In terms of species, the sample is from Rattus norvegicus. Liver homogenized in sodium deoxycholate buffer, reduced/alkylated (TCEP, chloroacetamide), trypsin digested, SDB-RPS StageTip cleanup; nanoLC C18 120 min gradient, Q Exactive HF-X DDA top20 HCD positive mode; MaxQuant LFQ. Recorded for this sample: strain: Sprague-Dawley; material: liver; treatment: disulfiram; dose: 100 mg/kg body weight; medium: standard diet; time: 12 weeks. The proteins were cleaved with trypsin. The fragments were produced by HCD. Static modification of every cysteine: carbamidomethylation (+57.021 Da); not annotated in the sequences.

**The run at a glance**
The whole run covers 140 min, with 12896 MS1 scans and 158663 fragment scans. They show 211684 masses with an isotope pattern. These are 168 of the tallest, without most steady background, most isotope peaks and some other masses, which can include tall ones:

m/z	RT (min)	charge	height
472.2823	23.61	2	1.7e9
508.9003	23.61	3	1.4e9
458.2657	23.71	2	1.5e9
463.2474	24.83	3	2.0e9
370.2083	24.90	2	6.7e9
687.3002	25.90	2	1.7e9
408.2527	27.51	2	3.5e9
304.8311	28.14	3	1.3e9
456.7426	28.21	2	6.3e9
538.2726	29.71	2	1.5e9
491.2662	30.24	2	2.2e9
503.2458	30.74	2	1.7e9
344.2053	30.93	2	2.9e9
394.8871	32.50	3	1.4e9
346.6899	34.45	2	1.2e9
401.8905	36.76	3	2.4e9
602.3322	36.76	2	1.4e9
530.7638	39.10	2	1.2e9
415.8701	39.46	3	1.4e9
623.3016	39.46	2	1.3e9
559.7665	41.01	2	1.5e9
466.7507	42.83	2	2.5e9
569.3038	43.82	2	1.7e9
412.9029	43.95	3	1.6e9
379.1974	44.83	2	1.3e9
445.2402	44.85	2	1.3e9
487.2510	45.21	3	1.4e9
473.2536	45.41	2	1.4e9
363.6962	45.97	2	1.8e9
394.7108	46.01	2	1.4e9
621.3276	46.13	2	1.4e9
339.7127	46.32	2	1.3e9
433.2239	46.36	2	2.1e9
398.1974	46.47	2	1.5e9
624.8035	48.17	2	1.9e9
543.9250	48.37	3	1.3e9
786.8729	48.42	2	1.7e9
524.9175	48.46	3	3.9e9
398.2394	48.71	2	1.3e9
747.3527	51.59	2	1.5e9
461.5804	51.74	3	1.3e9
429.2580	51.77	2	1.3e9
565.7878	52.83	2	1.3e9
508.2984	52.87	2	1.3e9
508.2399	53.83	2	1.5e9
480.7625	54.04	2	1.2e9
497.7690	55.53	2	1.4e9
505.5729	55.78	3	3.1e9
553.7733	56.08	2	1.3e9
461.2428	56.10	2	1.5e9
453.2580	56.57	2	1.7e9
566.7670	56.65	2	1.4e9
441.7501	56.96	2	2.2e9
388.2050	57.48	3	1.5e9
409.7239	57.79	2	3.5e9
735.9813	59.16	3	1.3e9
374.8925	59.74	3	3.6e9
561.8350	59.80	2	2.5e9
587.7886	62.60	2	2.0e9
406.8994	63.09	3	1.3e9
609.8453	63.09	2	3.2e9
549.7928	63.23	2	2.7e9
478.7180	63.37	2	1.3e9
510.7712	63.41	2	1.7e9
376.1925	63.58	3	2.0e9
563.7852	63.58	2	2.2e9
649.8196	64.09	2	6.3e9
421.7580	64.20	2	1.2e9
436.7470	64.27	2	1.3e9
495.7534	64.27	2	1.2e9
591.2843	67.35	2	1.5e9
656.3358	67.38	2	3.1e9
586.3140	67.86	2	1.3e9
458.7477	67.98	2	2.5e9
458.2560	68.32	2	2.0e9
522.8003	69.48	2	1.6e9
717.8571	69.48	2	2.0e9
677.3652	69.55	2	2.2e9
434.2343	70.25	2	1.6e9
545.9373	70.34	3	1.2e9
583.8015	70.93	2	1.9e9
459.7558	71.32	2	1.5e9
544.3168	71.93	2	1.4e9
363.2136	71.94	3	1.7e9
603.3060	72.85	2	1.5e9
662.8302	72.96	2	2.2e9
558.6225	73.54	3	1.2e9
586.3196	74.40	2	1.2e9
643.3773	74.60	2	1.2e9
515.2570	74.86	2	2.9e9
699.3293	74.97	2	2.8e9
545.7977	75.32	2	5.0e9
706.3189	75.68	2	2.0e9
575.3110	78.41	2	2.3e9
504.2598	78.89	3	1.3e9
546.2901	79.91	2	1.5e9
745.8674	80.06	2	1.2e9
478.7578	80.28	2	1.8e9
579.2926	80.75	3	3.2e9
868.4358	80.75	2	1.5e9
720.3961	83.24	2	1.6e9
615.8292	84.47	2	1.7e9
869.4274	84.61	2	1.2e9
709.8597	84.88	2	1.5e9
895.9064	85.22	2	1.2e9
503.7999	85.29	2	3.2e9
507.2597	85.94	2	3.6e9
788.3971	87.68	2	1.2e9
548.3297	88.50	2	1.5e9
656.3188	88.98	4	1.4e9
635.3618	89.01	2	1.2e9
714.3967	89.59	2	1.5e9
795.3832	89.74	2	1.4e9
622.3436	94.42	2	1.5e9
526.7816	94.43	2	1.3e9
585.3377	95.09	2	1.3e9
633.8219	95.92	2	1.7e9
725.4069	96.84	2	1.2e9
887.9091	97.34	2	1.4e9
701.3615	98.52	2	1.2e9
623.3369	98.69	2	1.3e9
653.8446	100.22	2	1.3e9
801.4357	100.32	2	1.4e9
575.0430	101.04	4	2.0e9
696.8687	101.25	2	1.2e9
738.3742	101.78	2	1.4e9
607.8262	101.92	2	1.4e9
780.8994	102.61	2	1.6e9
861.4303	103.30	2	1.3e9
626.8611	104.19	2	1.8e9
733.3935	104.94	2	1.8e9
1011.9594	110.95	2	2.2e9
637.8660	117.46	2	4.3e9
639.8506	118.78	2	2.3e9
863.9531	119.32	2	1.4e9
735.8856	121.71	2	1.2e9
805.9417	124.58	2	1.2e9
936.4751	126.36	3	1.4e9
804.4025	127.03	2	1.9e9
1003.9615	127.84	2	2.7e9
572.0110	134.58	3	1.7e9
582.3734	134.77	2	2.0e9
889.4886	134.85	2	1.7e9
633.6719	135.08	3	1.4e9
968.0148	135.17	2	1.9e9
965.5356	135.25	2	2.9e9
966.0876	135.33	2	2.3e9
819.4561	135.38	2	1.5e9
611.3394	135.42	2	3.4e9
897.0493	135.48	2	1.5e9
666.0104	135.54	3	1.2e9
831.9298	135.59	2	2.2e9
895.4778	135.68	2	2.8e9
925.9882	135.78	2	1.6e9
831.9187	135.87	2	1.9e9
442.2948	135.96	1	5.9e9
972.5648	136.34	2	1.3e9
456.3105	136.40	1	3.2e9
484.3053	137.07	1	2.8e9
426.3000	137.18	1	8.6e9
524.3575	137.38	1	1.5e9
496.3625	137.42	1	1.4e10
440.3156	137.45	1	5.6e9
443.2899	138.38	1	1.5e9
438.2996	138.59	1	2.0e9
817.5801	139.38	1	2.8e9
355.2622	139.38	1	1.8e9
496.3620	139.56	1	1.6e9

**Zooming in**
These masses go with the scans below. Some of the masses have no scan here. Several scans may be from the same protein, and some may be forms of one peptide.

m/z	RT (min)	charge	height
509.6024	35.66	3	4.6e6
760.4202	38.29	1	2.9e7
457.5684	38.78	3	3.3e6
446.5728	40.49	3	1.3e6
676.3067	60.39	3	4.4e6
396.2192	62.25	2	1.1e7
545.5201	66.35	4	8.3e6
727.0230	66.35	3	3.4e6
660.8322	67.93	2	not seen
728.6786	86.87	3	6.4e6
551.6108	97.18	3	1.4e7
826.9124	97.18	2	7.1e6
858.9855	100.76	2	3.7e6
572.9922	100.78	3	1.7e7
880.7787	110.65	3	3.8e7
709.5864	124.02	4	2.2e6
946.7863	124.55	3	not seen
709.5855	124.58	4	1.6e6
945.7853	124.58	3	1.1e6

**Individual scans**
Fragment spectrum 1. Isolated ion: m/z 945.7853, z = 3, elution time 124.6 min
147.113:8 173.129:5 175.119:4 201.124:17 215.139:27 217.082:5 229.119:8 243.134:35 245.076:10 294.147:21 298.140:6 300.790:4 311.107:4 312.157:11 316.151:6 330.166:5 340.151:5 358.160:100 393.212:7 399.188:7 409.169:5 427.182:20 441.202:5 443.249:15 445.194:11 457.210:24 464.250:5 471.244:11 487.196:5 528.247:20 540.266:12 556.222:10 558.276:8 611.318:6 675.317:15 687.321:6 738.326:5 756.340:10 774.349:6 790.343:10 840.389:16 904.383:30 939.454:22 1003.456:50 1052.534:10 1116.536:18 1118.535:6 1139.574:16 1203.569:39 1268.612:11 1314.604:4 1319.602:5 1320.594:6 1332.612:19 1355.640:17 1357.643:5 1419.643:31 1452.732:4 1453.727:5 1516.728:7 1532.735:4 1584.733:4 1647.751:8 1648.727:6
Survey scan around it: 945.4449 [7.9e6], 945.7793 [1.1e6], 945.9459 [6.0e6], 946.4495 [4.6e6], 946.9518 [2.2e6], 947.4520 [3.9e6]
Proposed peptide: DSFHLDEQFTVPVAM(ox)MHAQSYPLR (prob. 0.25); else DSFHLDEQFTVPVAMM(ox)HAQSYPLR (prob. 0.20); else IDESLSLMCPQPEQTDISESRRSR as its M+1 isotope (prob. 0.20); else something unlisted (prob. 0.35)
Protein: Serpin family F member 2 (Serpinf2, A0A8I6AQI7), if the peptide is right
Explained peaks under the best match:
358.160: b6 2+
1516.728: y13
1320.594: y11
1118.535: y19 2+
487.196: b4
1319.602: b11
175.119: y1

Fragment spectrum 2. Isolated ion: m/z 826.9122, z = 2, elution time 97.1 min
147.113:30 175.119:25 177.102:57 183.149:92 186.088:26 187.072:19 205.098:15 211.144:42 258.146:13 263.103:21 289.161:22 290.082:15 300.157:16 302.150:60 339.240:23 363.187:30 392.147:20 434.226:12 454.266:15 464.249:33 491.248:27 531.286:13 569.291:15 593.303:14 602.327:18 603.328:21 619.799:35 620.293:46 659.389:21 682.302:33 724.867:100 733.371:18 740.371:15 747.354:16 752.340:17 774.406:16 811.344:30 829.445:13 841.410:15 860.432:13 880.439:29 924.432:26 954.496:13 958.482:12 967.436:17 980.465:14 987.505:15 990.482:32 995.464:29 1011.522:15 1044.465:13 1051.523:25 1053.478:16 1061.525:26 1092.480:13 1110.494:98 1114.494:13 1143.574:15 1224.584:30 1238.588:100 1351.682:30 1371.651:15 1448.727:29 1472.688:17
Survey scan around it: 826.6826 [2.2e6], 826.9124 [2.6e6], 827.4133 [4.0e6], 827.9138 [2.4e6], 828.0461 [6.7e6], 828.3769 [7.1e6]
Proposed peptide: GFPIKDDFLEQSEK (prob. 0.99)
Protein: Serpin family F member 2 (Serpinf2, A0A8I6AQI7)
Explained peaks:
724.867: y12 2+
1238.588: y10
1110.494: y9
183.149: int PI-CO
302.150: b3
177.102: a2
620.293: y5
211.144: int PI
619.799: y10 2+
147.113: y1
363.187: y3
1351.682: y11
1448.727: y12
880.439: y7
995.464: y8
491.248: y4
339.240: int PIK
263.103: int DF
733.371: y6
454.266: int PIKD
205.098: b2
569.291: int PIKDD
258.146: y2-H2O
1092.480: y9-H2O

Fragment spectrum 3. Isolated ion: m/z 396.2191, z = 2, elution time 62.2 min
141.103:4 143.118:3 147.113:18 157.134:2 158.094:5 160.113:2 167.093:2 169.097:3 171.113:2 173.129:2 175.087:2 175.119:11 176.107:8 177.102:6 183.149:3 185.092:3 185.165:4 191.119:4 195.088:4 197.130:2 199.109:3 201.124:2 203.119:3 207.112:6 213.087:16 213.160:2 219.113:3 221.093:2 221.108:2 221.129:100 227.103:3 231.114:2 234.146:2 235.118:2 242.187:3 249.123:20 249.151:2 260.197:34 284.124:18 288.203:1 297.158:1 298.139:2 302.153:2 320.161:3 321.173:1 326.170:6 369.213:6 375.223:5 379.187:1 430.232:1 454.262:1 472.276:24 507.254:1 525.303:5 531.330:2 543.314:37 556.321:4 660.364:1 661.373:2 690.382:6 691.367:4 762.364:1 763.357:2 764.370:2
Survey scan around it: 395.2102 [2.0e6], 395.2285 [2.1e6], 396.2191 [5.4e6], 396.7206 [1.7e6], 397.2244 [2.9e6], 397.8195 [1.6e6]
Proposed peptide: TFAPDLK (prob. 0.99)
Protein: Serpin family F member 2 (Serpinf2, A0A8I6AQI7)
Explained peaks:
221.129: a2
543.314: y5
260.197: y2
472.276: y4
249.123: b2
284.124: int APD
147.113: y1
213.087: int PD
326.170: int PDL
690.382: y6
375.223: y3
525.303: y5-H2O
191.119: int FA-CO
141.103: int AP-CO
169.097: int AP
320.161: b3
242.187: y2-H2O
219.113: int FA
185.092: int PD-CO
231.114: b2-H2O
302.153: b3-H2O
454.262: y4-H2O

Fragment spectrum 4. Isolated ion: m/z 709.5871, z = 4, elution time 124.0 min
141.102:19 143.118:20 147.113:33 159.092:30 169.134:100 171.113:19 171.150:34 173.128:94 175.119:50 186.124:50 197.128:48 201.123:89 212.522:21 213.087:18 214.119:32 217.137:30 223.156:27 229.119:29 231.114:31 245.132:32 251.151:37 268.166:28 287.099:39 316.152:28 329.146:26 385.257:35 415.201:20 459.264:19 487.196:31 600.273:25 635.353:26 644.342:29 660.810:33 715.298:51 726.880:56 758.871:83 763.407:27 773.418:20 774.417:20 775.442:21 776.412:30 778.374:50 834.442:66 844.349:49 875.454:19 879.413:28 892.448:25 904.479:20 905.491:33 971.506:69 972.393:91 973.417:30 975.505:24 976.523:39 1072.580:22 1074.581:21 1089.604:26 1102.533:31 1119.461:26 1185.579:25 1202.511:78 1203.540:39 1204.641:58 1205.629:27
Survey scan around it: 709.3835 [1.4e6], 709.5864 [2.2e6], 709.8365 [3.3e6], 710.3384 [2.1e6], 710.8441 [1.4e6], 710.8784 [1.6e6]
Proposed peptide: DSFHLDEQFTVPVAM(ox)MHAQSYPLR (prob. 0.85); else DSFHLDEQFTVPVAMM(ox)HAQSYPLR (prob. 0.15)
These differ only in where the modification sits.
Protein: Serpin family F member 2 (Serpinf2, A0A8I6AQI7)
Explained peaks under the best match:
972.393: b8
758.871: y13 2+
1202.511: b10-H2O
971.506: y8
834.442: y7
715.298: b6
175.119: y1
844.349: b7
385.257: y3
660.810: y11 2+
1102.533: y9
487.196: b4
268.166: int PVA
763.407: y6
635.353: y5
1119.461: b9
600.273: b5
1185.579: y10-CH4SO
415.201: int PVAM(ox)

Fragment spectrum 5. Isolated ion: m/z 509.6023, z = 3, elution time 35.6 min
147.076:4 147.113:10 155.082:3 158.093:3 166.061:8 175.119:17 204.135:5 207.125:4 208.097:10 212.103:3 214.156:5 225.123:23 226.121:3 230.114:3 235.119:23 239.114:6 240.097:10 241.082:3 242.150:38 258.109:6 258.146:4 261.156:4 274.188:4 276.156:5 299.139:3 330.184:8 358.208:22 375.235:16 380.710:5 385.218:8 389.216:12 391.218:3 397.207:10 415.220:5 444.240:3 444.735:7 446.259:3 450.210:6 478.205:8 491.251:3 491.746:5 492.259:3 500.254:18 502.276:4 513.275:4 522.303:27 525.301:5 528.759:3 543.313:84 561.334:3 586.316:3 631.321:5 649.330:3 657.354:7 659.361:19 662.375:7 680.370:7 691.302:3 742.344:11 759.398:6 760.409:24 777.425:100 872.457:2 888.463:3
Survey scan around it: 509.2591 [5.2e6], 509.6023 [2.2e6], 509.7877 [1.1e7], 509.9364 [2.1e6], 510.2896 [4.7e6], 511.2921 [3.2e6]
Proposed peptide: RLDQNDKADIPGGK (prob. 0.90)
Protein: Serpin family F member 2 (Serpinf2, A0A8I6AQI7)
Explained peaks:
358.208: y4
742.344: b6
147.113: y1
385.218: b3
657.354: y7
204.135: y2
261.156: y3
513.275: b4
528.759: b9 2+
586.316: y6
Probable co-eluting peptide: LQPHPGLEK (2+, m/z 509.79): b2 242.150, y2 276.156, y4 446.259, y5 543.313, y6 680.370, y7 777.425, b8 872.457

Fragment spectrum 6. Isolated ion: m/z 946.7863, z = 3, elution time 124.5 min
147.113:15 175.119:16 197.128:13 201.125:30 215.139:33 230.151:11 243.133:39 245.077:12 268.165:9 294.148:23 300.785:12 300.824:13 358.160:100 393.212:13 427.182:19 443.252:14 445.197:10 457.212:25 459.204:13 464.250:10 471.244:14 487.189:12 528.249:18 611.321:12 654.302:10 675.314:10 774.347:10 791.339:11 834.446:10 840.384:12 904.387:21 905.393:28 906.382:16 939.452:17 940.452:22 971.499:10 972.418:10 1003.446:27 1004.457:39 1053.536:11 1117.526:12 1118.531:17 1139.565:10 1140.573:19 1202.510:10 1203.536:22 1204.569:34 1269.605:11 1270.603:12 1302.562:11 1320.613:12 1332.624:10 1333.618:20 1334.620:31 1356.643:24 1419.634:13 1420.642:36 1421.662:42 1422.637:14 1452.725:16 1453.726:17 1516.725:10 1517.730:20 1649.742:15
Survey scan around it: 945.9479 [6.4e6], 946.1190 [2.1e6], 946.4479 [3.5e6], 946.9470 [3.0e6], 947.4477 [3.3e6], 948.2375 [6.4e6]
Proposed peptide: DSFHLDEQFTVPVAMM(ox)HAQSYPLR as its M+3 isotope (prob. 0.70); else DSFHLDEQFTVPVAM(ox)MHAQSYPLR as its M+3 isotope (prob. 0.20)
These differ only in where the modification sits.
Protein: Serpin family F member 2 (Serpinf2, A0A8I6AQI7)
Explained peaks under the best match:
358.160: b6 2+
1517.730: y13 13C
1118.531: y9
175.119: y1
487.189: b4
1320.613: y11
1302.562: b11-NH3
971.499: y8
972.418: b8
1516.725: y13
1202.510: b10-H2O
834.446: y7

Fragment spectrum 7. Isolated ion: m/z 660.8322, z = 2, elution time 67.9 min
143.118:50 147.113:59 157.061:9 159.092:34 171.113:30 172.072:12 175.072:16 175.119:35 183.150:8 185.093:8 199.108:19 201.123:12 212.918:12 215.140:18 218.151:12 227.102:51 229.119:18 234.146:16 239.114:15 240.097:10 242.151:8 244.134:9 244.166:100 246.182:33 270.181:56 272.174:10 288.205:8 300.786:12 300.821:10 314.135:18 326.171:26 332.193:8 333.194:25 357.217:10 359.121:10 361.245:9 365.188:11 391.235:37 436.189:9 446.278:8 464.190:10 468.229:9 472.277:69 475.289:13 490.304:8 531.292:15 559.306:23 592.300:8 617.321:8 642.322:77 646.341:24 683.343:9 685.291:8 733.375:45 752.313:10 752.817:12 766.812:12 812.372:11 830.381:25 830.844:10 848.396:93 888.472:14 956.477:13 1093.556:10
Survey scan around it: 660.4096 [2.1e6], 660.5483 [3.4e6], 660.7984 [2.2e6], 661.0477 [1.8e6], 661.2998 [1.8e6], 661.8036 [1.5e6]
Proposed peptide: LNHSLYEVMSK (prob. 0.90)
Protein: Bridging integrator 2 (Bin2, Q68FR2)
Explained peaks:
147.113: y1
234.146: y2
956.477: b8
365.188: b3
1093.556: y9

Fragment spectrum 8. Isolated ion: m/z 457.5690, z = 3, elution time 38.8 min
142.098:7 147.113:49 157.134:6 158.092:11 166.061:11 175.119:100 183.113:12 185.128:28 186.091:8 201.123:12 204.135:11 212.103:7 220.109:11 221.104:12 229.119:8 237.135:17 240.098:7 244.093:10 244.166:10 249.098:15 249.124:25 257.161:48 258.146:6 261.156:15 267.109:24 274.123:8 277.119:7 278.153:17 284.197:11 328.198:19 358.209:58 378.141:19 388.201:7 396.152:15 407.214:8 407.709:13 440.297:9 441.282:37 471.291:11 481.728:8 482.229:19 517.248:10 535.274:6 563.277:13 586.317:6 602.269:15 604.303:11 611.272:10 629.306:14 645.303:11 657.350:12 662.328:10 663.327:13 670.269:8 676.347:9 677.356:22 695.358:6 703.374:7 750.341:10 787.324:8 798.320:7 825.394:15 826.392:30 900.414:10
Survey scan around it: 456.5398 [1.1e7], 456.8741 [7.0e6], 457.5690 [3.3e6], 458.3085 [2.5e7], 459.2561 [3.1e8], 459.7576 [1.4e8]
Compared with scan 5, the neutral mass is about 156.10 Da lighter. Shared peaks include scan 5's y1, y2, y3, y4, y6 and y7. Moved by the same mass: that scan's b3 to 229.119 (b2 here).
Proposed peptide: LDQNDKADIPGGK (prob. 0.99)
Protein: Serpin family F member 2 (Serpinf2, A0A8I6AQI7)
Explained peaks:
358.209: y4
147.113: y1
261.156: y3
629.306: y12 2+
563.277: y11-NH3 2+
201.123: a2
657.350: y7
204.135: y2
471.291: y5
900.414: b8
229.119: b2
212.103: int PGG
586.317: y6

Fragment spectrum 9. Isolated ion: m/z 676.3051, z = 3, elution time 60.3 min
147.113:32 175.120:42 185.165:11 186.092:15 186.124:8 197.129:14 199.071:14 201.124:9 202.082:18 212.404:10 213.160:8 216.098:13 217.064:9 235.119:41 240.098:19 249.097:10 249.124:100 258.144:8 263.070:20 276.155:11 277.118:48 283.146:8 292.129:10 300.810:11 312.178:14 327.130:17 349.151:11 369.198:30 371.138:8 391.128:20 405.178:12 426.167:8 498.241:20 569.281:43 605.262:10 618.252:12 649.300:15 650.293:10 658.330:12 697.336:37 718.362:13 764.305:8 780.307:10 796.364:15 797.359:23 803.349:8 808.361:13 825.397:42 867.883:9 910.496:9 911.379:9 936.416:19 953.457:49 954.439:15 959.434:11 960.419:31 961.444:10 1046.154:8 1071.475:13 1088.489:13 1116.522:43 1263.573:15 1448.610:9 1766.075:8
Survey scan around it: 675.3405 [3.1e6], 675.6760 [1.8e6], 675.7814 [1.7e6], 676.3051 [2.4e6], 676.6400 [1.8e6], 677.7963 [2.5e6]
Proposed peptide: FEQSASNFYQQQAEGHR (prob. 0.99)
Protein: Bridging integrator 2 (Bin2, Q68FR2)
Explained peaks:
249.124: a2
953.457: y8
277.118: b2
569.281: y5
1116.522: y9
825.397: y7
175.120: y1
697.336: y6
369.198: y3
498.241: y4
936.416: y8-NH3
202.082: int SN
1263.573: y10
312.178: y2
808.361: y7-NH3
216.098: int QS
405.178: b3
349.151: int SNF
292.129: int YQ
911.379: b8
803.349: y14-NH3 2+

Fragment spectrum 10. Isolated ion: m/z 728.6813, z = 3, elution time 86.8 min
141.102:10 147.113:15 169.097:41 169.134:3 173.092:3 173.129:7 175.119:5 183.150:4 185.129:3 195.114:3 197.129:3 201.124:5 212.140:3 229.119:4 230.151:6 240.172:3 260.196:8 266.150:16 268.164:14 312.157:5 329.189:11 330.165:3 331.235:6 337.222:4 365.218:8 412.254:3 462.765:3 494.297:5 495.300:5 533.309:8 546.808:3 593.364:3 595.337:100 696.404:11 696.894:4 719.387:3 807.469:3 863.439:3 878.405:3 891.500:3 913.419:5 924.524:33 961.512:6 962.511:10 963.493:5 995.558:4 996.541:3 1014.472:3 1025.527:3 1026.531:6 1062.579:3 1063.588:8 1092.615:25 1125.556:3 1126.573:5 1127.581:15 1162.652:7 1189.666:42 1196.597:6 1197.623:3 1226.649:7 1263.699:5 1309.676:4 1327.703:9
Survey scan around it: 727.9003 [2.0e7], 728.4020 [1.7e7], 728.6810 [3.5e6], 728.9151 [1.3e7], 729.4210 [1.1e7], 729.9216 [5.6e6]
Proposed peptide: LDTVDVDSPDLTSTCHVPGR (prob. 0.90)
Protein: E3 ubiquitin-protein ligase TRIM21 (Trim21, D4ACF2)
Explained peaks:
1127.581: y10
329.189: y3
201.124: a2
175.119: y1
312.157: b3-H2O
913.419: y8
229.119: b2
1014.472: y9
878.405: y16 2+
330.165: b3
Probable co-eluting peptide: KTVTAM(ox)DVVYALK (2+, m/z 727.90): y1 147.113, b2 230.151, y2 260.196, y3 331.235, y4 494.297, y5 593.364, y9 1025.527, y10 1126.573

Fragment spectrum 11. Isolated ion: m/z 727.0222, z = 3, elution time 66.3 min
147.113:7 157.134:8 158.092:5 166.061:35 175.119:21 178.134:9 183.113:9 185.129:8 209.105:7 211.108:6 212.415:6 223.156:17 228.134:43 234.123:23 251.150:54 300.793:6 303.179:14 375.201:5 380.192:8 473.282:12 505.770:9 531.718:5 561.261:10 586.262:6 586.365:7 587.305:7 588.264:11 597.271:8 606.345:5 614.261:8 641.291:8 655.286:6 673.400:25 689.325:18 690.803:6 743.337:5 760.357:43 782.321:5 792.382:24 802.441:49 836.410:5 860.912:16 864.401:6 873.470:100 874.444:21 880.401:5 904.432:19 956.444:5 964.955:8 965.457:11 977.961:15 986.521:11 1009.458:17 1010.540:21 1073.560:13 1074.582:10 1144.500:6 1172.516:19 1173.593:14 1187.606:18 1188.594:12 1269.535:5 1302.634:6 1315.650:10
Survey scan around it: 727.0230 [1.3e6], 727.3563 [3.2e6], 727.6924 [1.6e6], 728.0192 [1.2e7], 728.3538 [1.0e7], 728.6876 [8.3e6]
Proposed peptide: IHEEFAHQNSLLAQEEQR (prob. 0.99)
Protein: E3 ubiquitin-protein ligase TRIM21 (Trim21, D4ACF2)
Explained peaks:
251.150: b2
760.357: y6
175.119: y1
1187.606: y10
689.325: y5
223.156: a2
303.179: y2
1073.560: y9
965.457: y16 2+ 13C
588.264: b10-H2O 2+
986.521: y8
1315.650: y11
561.261: y4
380.192: b3
597.271: b10 2+
964.955: y16 2+
864.401: b7
158.092: y1-NH3
956.444: y16-NH3 2+
743.337: y6-NH3
836.410: a7
Probable co-eluting peptide: LNFSHGSHEYHAESIANIR (3+, m/z 728.02): b2 228.134, b3 375.201, y4 473.282, y5 586.365, y6 673.400, y7 802.441, b8 880.401, y9 1010.540, b10 1172.516, y10 1173.593, y11 1302.634

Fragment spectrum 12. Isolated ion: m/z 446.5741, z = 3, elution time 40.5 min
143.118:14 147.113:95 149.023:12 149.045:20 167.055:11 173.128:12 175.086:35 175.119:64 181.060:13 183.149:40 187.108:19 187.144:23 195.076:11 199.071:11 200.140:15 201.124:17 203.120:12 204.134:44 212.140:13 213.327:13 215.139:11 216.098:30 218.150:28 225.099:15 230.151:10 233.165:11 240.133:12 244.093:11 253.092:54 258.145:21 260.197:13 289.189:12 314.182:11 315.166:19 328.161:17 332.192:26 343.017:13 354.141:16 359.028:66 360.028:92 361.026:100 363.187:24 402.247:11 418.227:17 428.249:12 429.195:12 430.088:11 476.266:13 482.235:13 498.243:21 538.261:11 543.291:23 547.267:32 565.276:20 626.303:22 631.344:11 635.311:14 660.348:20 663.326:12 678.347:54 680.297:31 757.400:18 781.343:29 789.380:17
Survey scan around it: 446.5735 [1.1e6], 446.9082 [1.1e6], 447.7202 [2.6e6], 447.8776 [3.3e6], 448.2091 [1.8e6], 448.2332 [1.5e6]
Proposed peptide: DHTKVPIEEAAK (prob. 0.99)
Protein: E3 ubiquitin-protein ligase TRIM21 (Trim21, D4ACF2)
Explained peaks:
147.113: y1
678.347: b6
253.092: b2
547.267: y5
218.150: y2
660.348: y6
757.400: y7
418.227: y4
201.124: y2-NH3
354.141: b3
225.099: a2
200.140: y2-H2O
482.235: b4
289.189: y3

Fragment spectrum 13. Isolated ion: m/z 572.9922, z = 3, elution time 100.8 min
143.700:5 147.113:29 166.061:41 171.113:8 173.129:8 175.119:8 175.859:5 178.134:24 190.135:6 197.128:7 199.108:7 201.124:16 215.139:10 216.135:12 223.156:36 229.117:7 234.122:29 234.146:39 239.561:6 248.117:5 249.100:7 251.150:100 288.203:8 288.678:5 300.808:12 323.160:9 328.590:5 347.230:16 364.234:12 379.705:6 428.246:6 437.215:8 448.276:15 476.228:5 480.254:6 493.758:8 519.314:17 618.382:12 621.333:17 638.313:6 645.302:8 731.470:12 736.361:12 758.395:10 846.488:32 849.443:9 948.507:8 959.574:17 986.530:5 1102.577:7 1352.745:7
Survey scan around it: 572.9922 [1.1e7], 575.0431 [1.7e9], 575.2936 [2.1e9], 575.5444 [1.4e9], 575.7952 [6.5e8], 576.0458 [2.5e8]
Proposed peptide: LHLEQHLDLVATLSK (prob. 0.99)
Protein: Serpin family F member 2 (Serpinf2, A0A8I6AQI7)
Explained peaks:
251.150: b2
234.146: y2
223.156: a2
846.488: y8
147.113: y1
519.314: y5
621.333: b5
959.574: y9
347.230: y3
201.124: int LS
448.276: y4
731.470: y7
216.135: y2-H2O
364.234: b3
618.382: y6
215.139: int TL
758.395: b6
493.758: b8 2+
173.129: int LS-CO
171.113: int VA
1352.745: b12-H2O
229.117: int LD
197.128: int TL-H2O
379.705: b6 2+

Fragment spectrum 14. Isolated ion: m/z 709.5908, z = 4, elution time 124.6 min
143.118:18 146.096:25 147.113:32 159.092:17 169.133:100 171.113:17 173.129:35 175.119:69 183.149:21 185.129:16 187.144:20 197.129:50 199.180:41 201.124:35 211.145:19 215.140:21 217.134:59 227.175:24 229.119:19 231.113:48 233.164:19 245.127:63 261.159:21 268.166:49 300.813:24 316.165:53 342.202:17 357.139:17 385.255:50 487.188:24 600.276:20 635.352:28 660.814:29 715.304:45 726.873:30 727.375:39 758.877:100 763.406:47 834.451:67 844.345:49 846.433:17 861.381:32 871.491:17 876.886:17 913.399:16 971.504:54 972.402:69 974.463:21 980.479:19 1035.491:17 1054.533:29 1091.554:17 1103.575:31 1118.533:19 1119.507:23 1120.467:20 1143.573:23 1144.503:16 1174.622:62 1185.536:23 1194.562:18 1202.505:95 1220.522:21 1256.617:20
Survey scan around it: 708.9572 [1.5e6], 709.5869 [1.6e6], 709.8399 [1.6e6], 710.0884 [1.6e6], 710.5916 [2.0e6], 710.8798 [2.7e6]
Proposed peptide: DSFHLDEQFTVPVAM(ox)MHAQSYPLR (prob. 0.50); else DSFHLDEQFTVPVAMM(ox)HAQSYPLR (prob. 0.40)
These differ only in where the modification sits.
Protein: Serpin family F member 2 (Serpinf2, A0A8I6AQI7)
Explained peaks under the best match:
758.877: y13 2+
1202.505: b10-H2O
175.119: y1
972.402: b8
834.451: y7
971.504: y8
385.255: y3
268.166: int PVA
844.345: b7
763.406: y6
715.304: b6
727.375: y13-CH4SO 2+ 13C
726.873: y13-CH4SO 2+
660.814: y11 2+
635.352: y5
487.188: b4
1220.522: b10
600.276: b5
1256.617: y11-CH4SO
1118.533: y19 2+
1144.503: b20 2+

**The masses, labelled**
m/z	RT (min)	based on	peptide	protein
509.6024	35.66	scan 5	RLDQNDKADIPGGK	Serpinf2
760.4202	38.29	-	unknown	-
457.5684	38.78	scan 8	LDQNDKADIPGGK	Serpinf2
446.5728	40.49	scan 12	DHTKVPIEEAAK	Trim21
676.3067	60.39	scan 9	FEQSASNFYQQQAEGHR	Bin2
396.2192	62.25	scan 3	TFAPDLK	Serpinf2
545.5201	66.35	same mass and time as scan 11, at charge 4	IHEEFAHQNSLLAQEEQR	Trim21
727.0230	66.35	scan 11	IHEEFAHQNSLLAQEEQR	Trim21
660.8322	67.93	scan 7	LNHSLYEVMSK	Bin2
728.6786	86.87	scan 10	LDTVDVDSPDLTSTCHVPGR	Trim21
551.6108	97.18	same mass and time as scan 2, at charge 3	GFPIKDDFLEQSEK	Serpinf2
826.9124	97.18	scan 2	GFPIKDDFLEQSEK	Serpinf2
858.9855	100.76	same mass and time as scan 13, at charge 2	LHLEQHLDLVATLSK	Serpinf2
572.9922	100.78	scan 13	LHLEQHLDLVATLSK	Serpinf2
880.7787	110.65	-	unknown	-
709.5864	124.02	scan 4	DSFHLDEQFTVPVAM(ox)MHAQSYPLR (site uncertain)	Serpinf2
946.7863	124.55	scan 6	DSFHLDEQFTVPVAMM(ox)HAQSYPLR as its M+3 isotope (site uncertain)	Serpinf2
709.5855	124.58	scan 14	DSFHLDEQFTVPVAM(ox)MHAQSYPLR (site uncertain)	Serpinf2
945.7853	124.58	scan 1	DSFHLDEQFTVPVAM(ox)MHAQSYPLR (only a guess)	Serpinf2, if the peptide is right

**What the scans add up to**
- Scans 2, 3, 4, 5, 6, 8, 13 and 14: 6 peptides of Serpin family F member 2 (Serpinf2, A0A8I6AQI7). These scans cover residues 241-254, 323-346, 409-423 and 525-545 of its 561 residues. Scan 1 may belong here too.
- Scans 7 and 9: 2 peptides of Bridging integrator 2 (Bin2, Q68FR2). These scans cover residues 43-59 and 227-237 of its 507 residues.
- Scans 10, 11 and 12: 3 peptides of E3 ubiquitin-protein ligase TRIM21 (Trim21, D4ACF2). These scans cover residues 126-137, 191-208 and 272-291 of its 480 residues.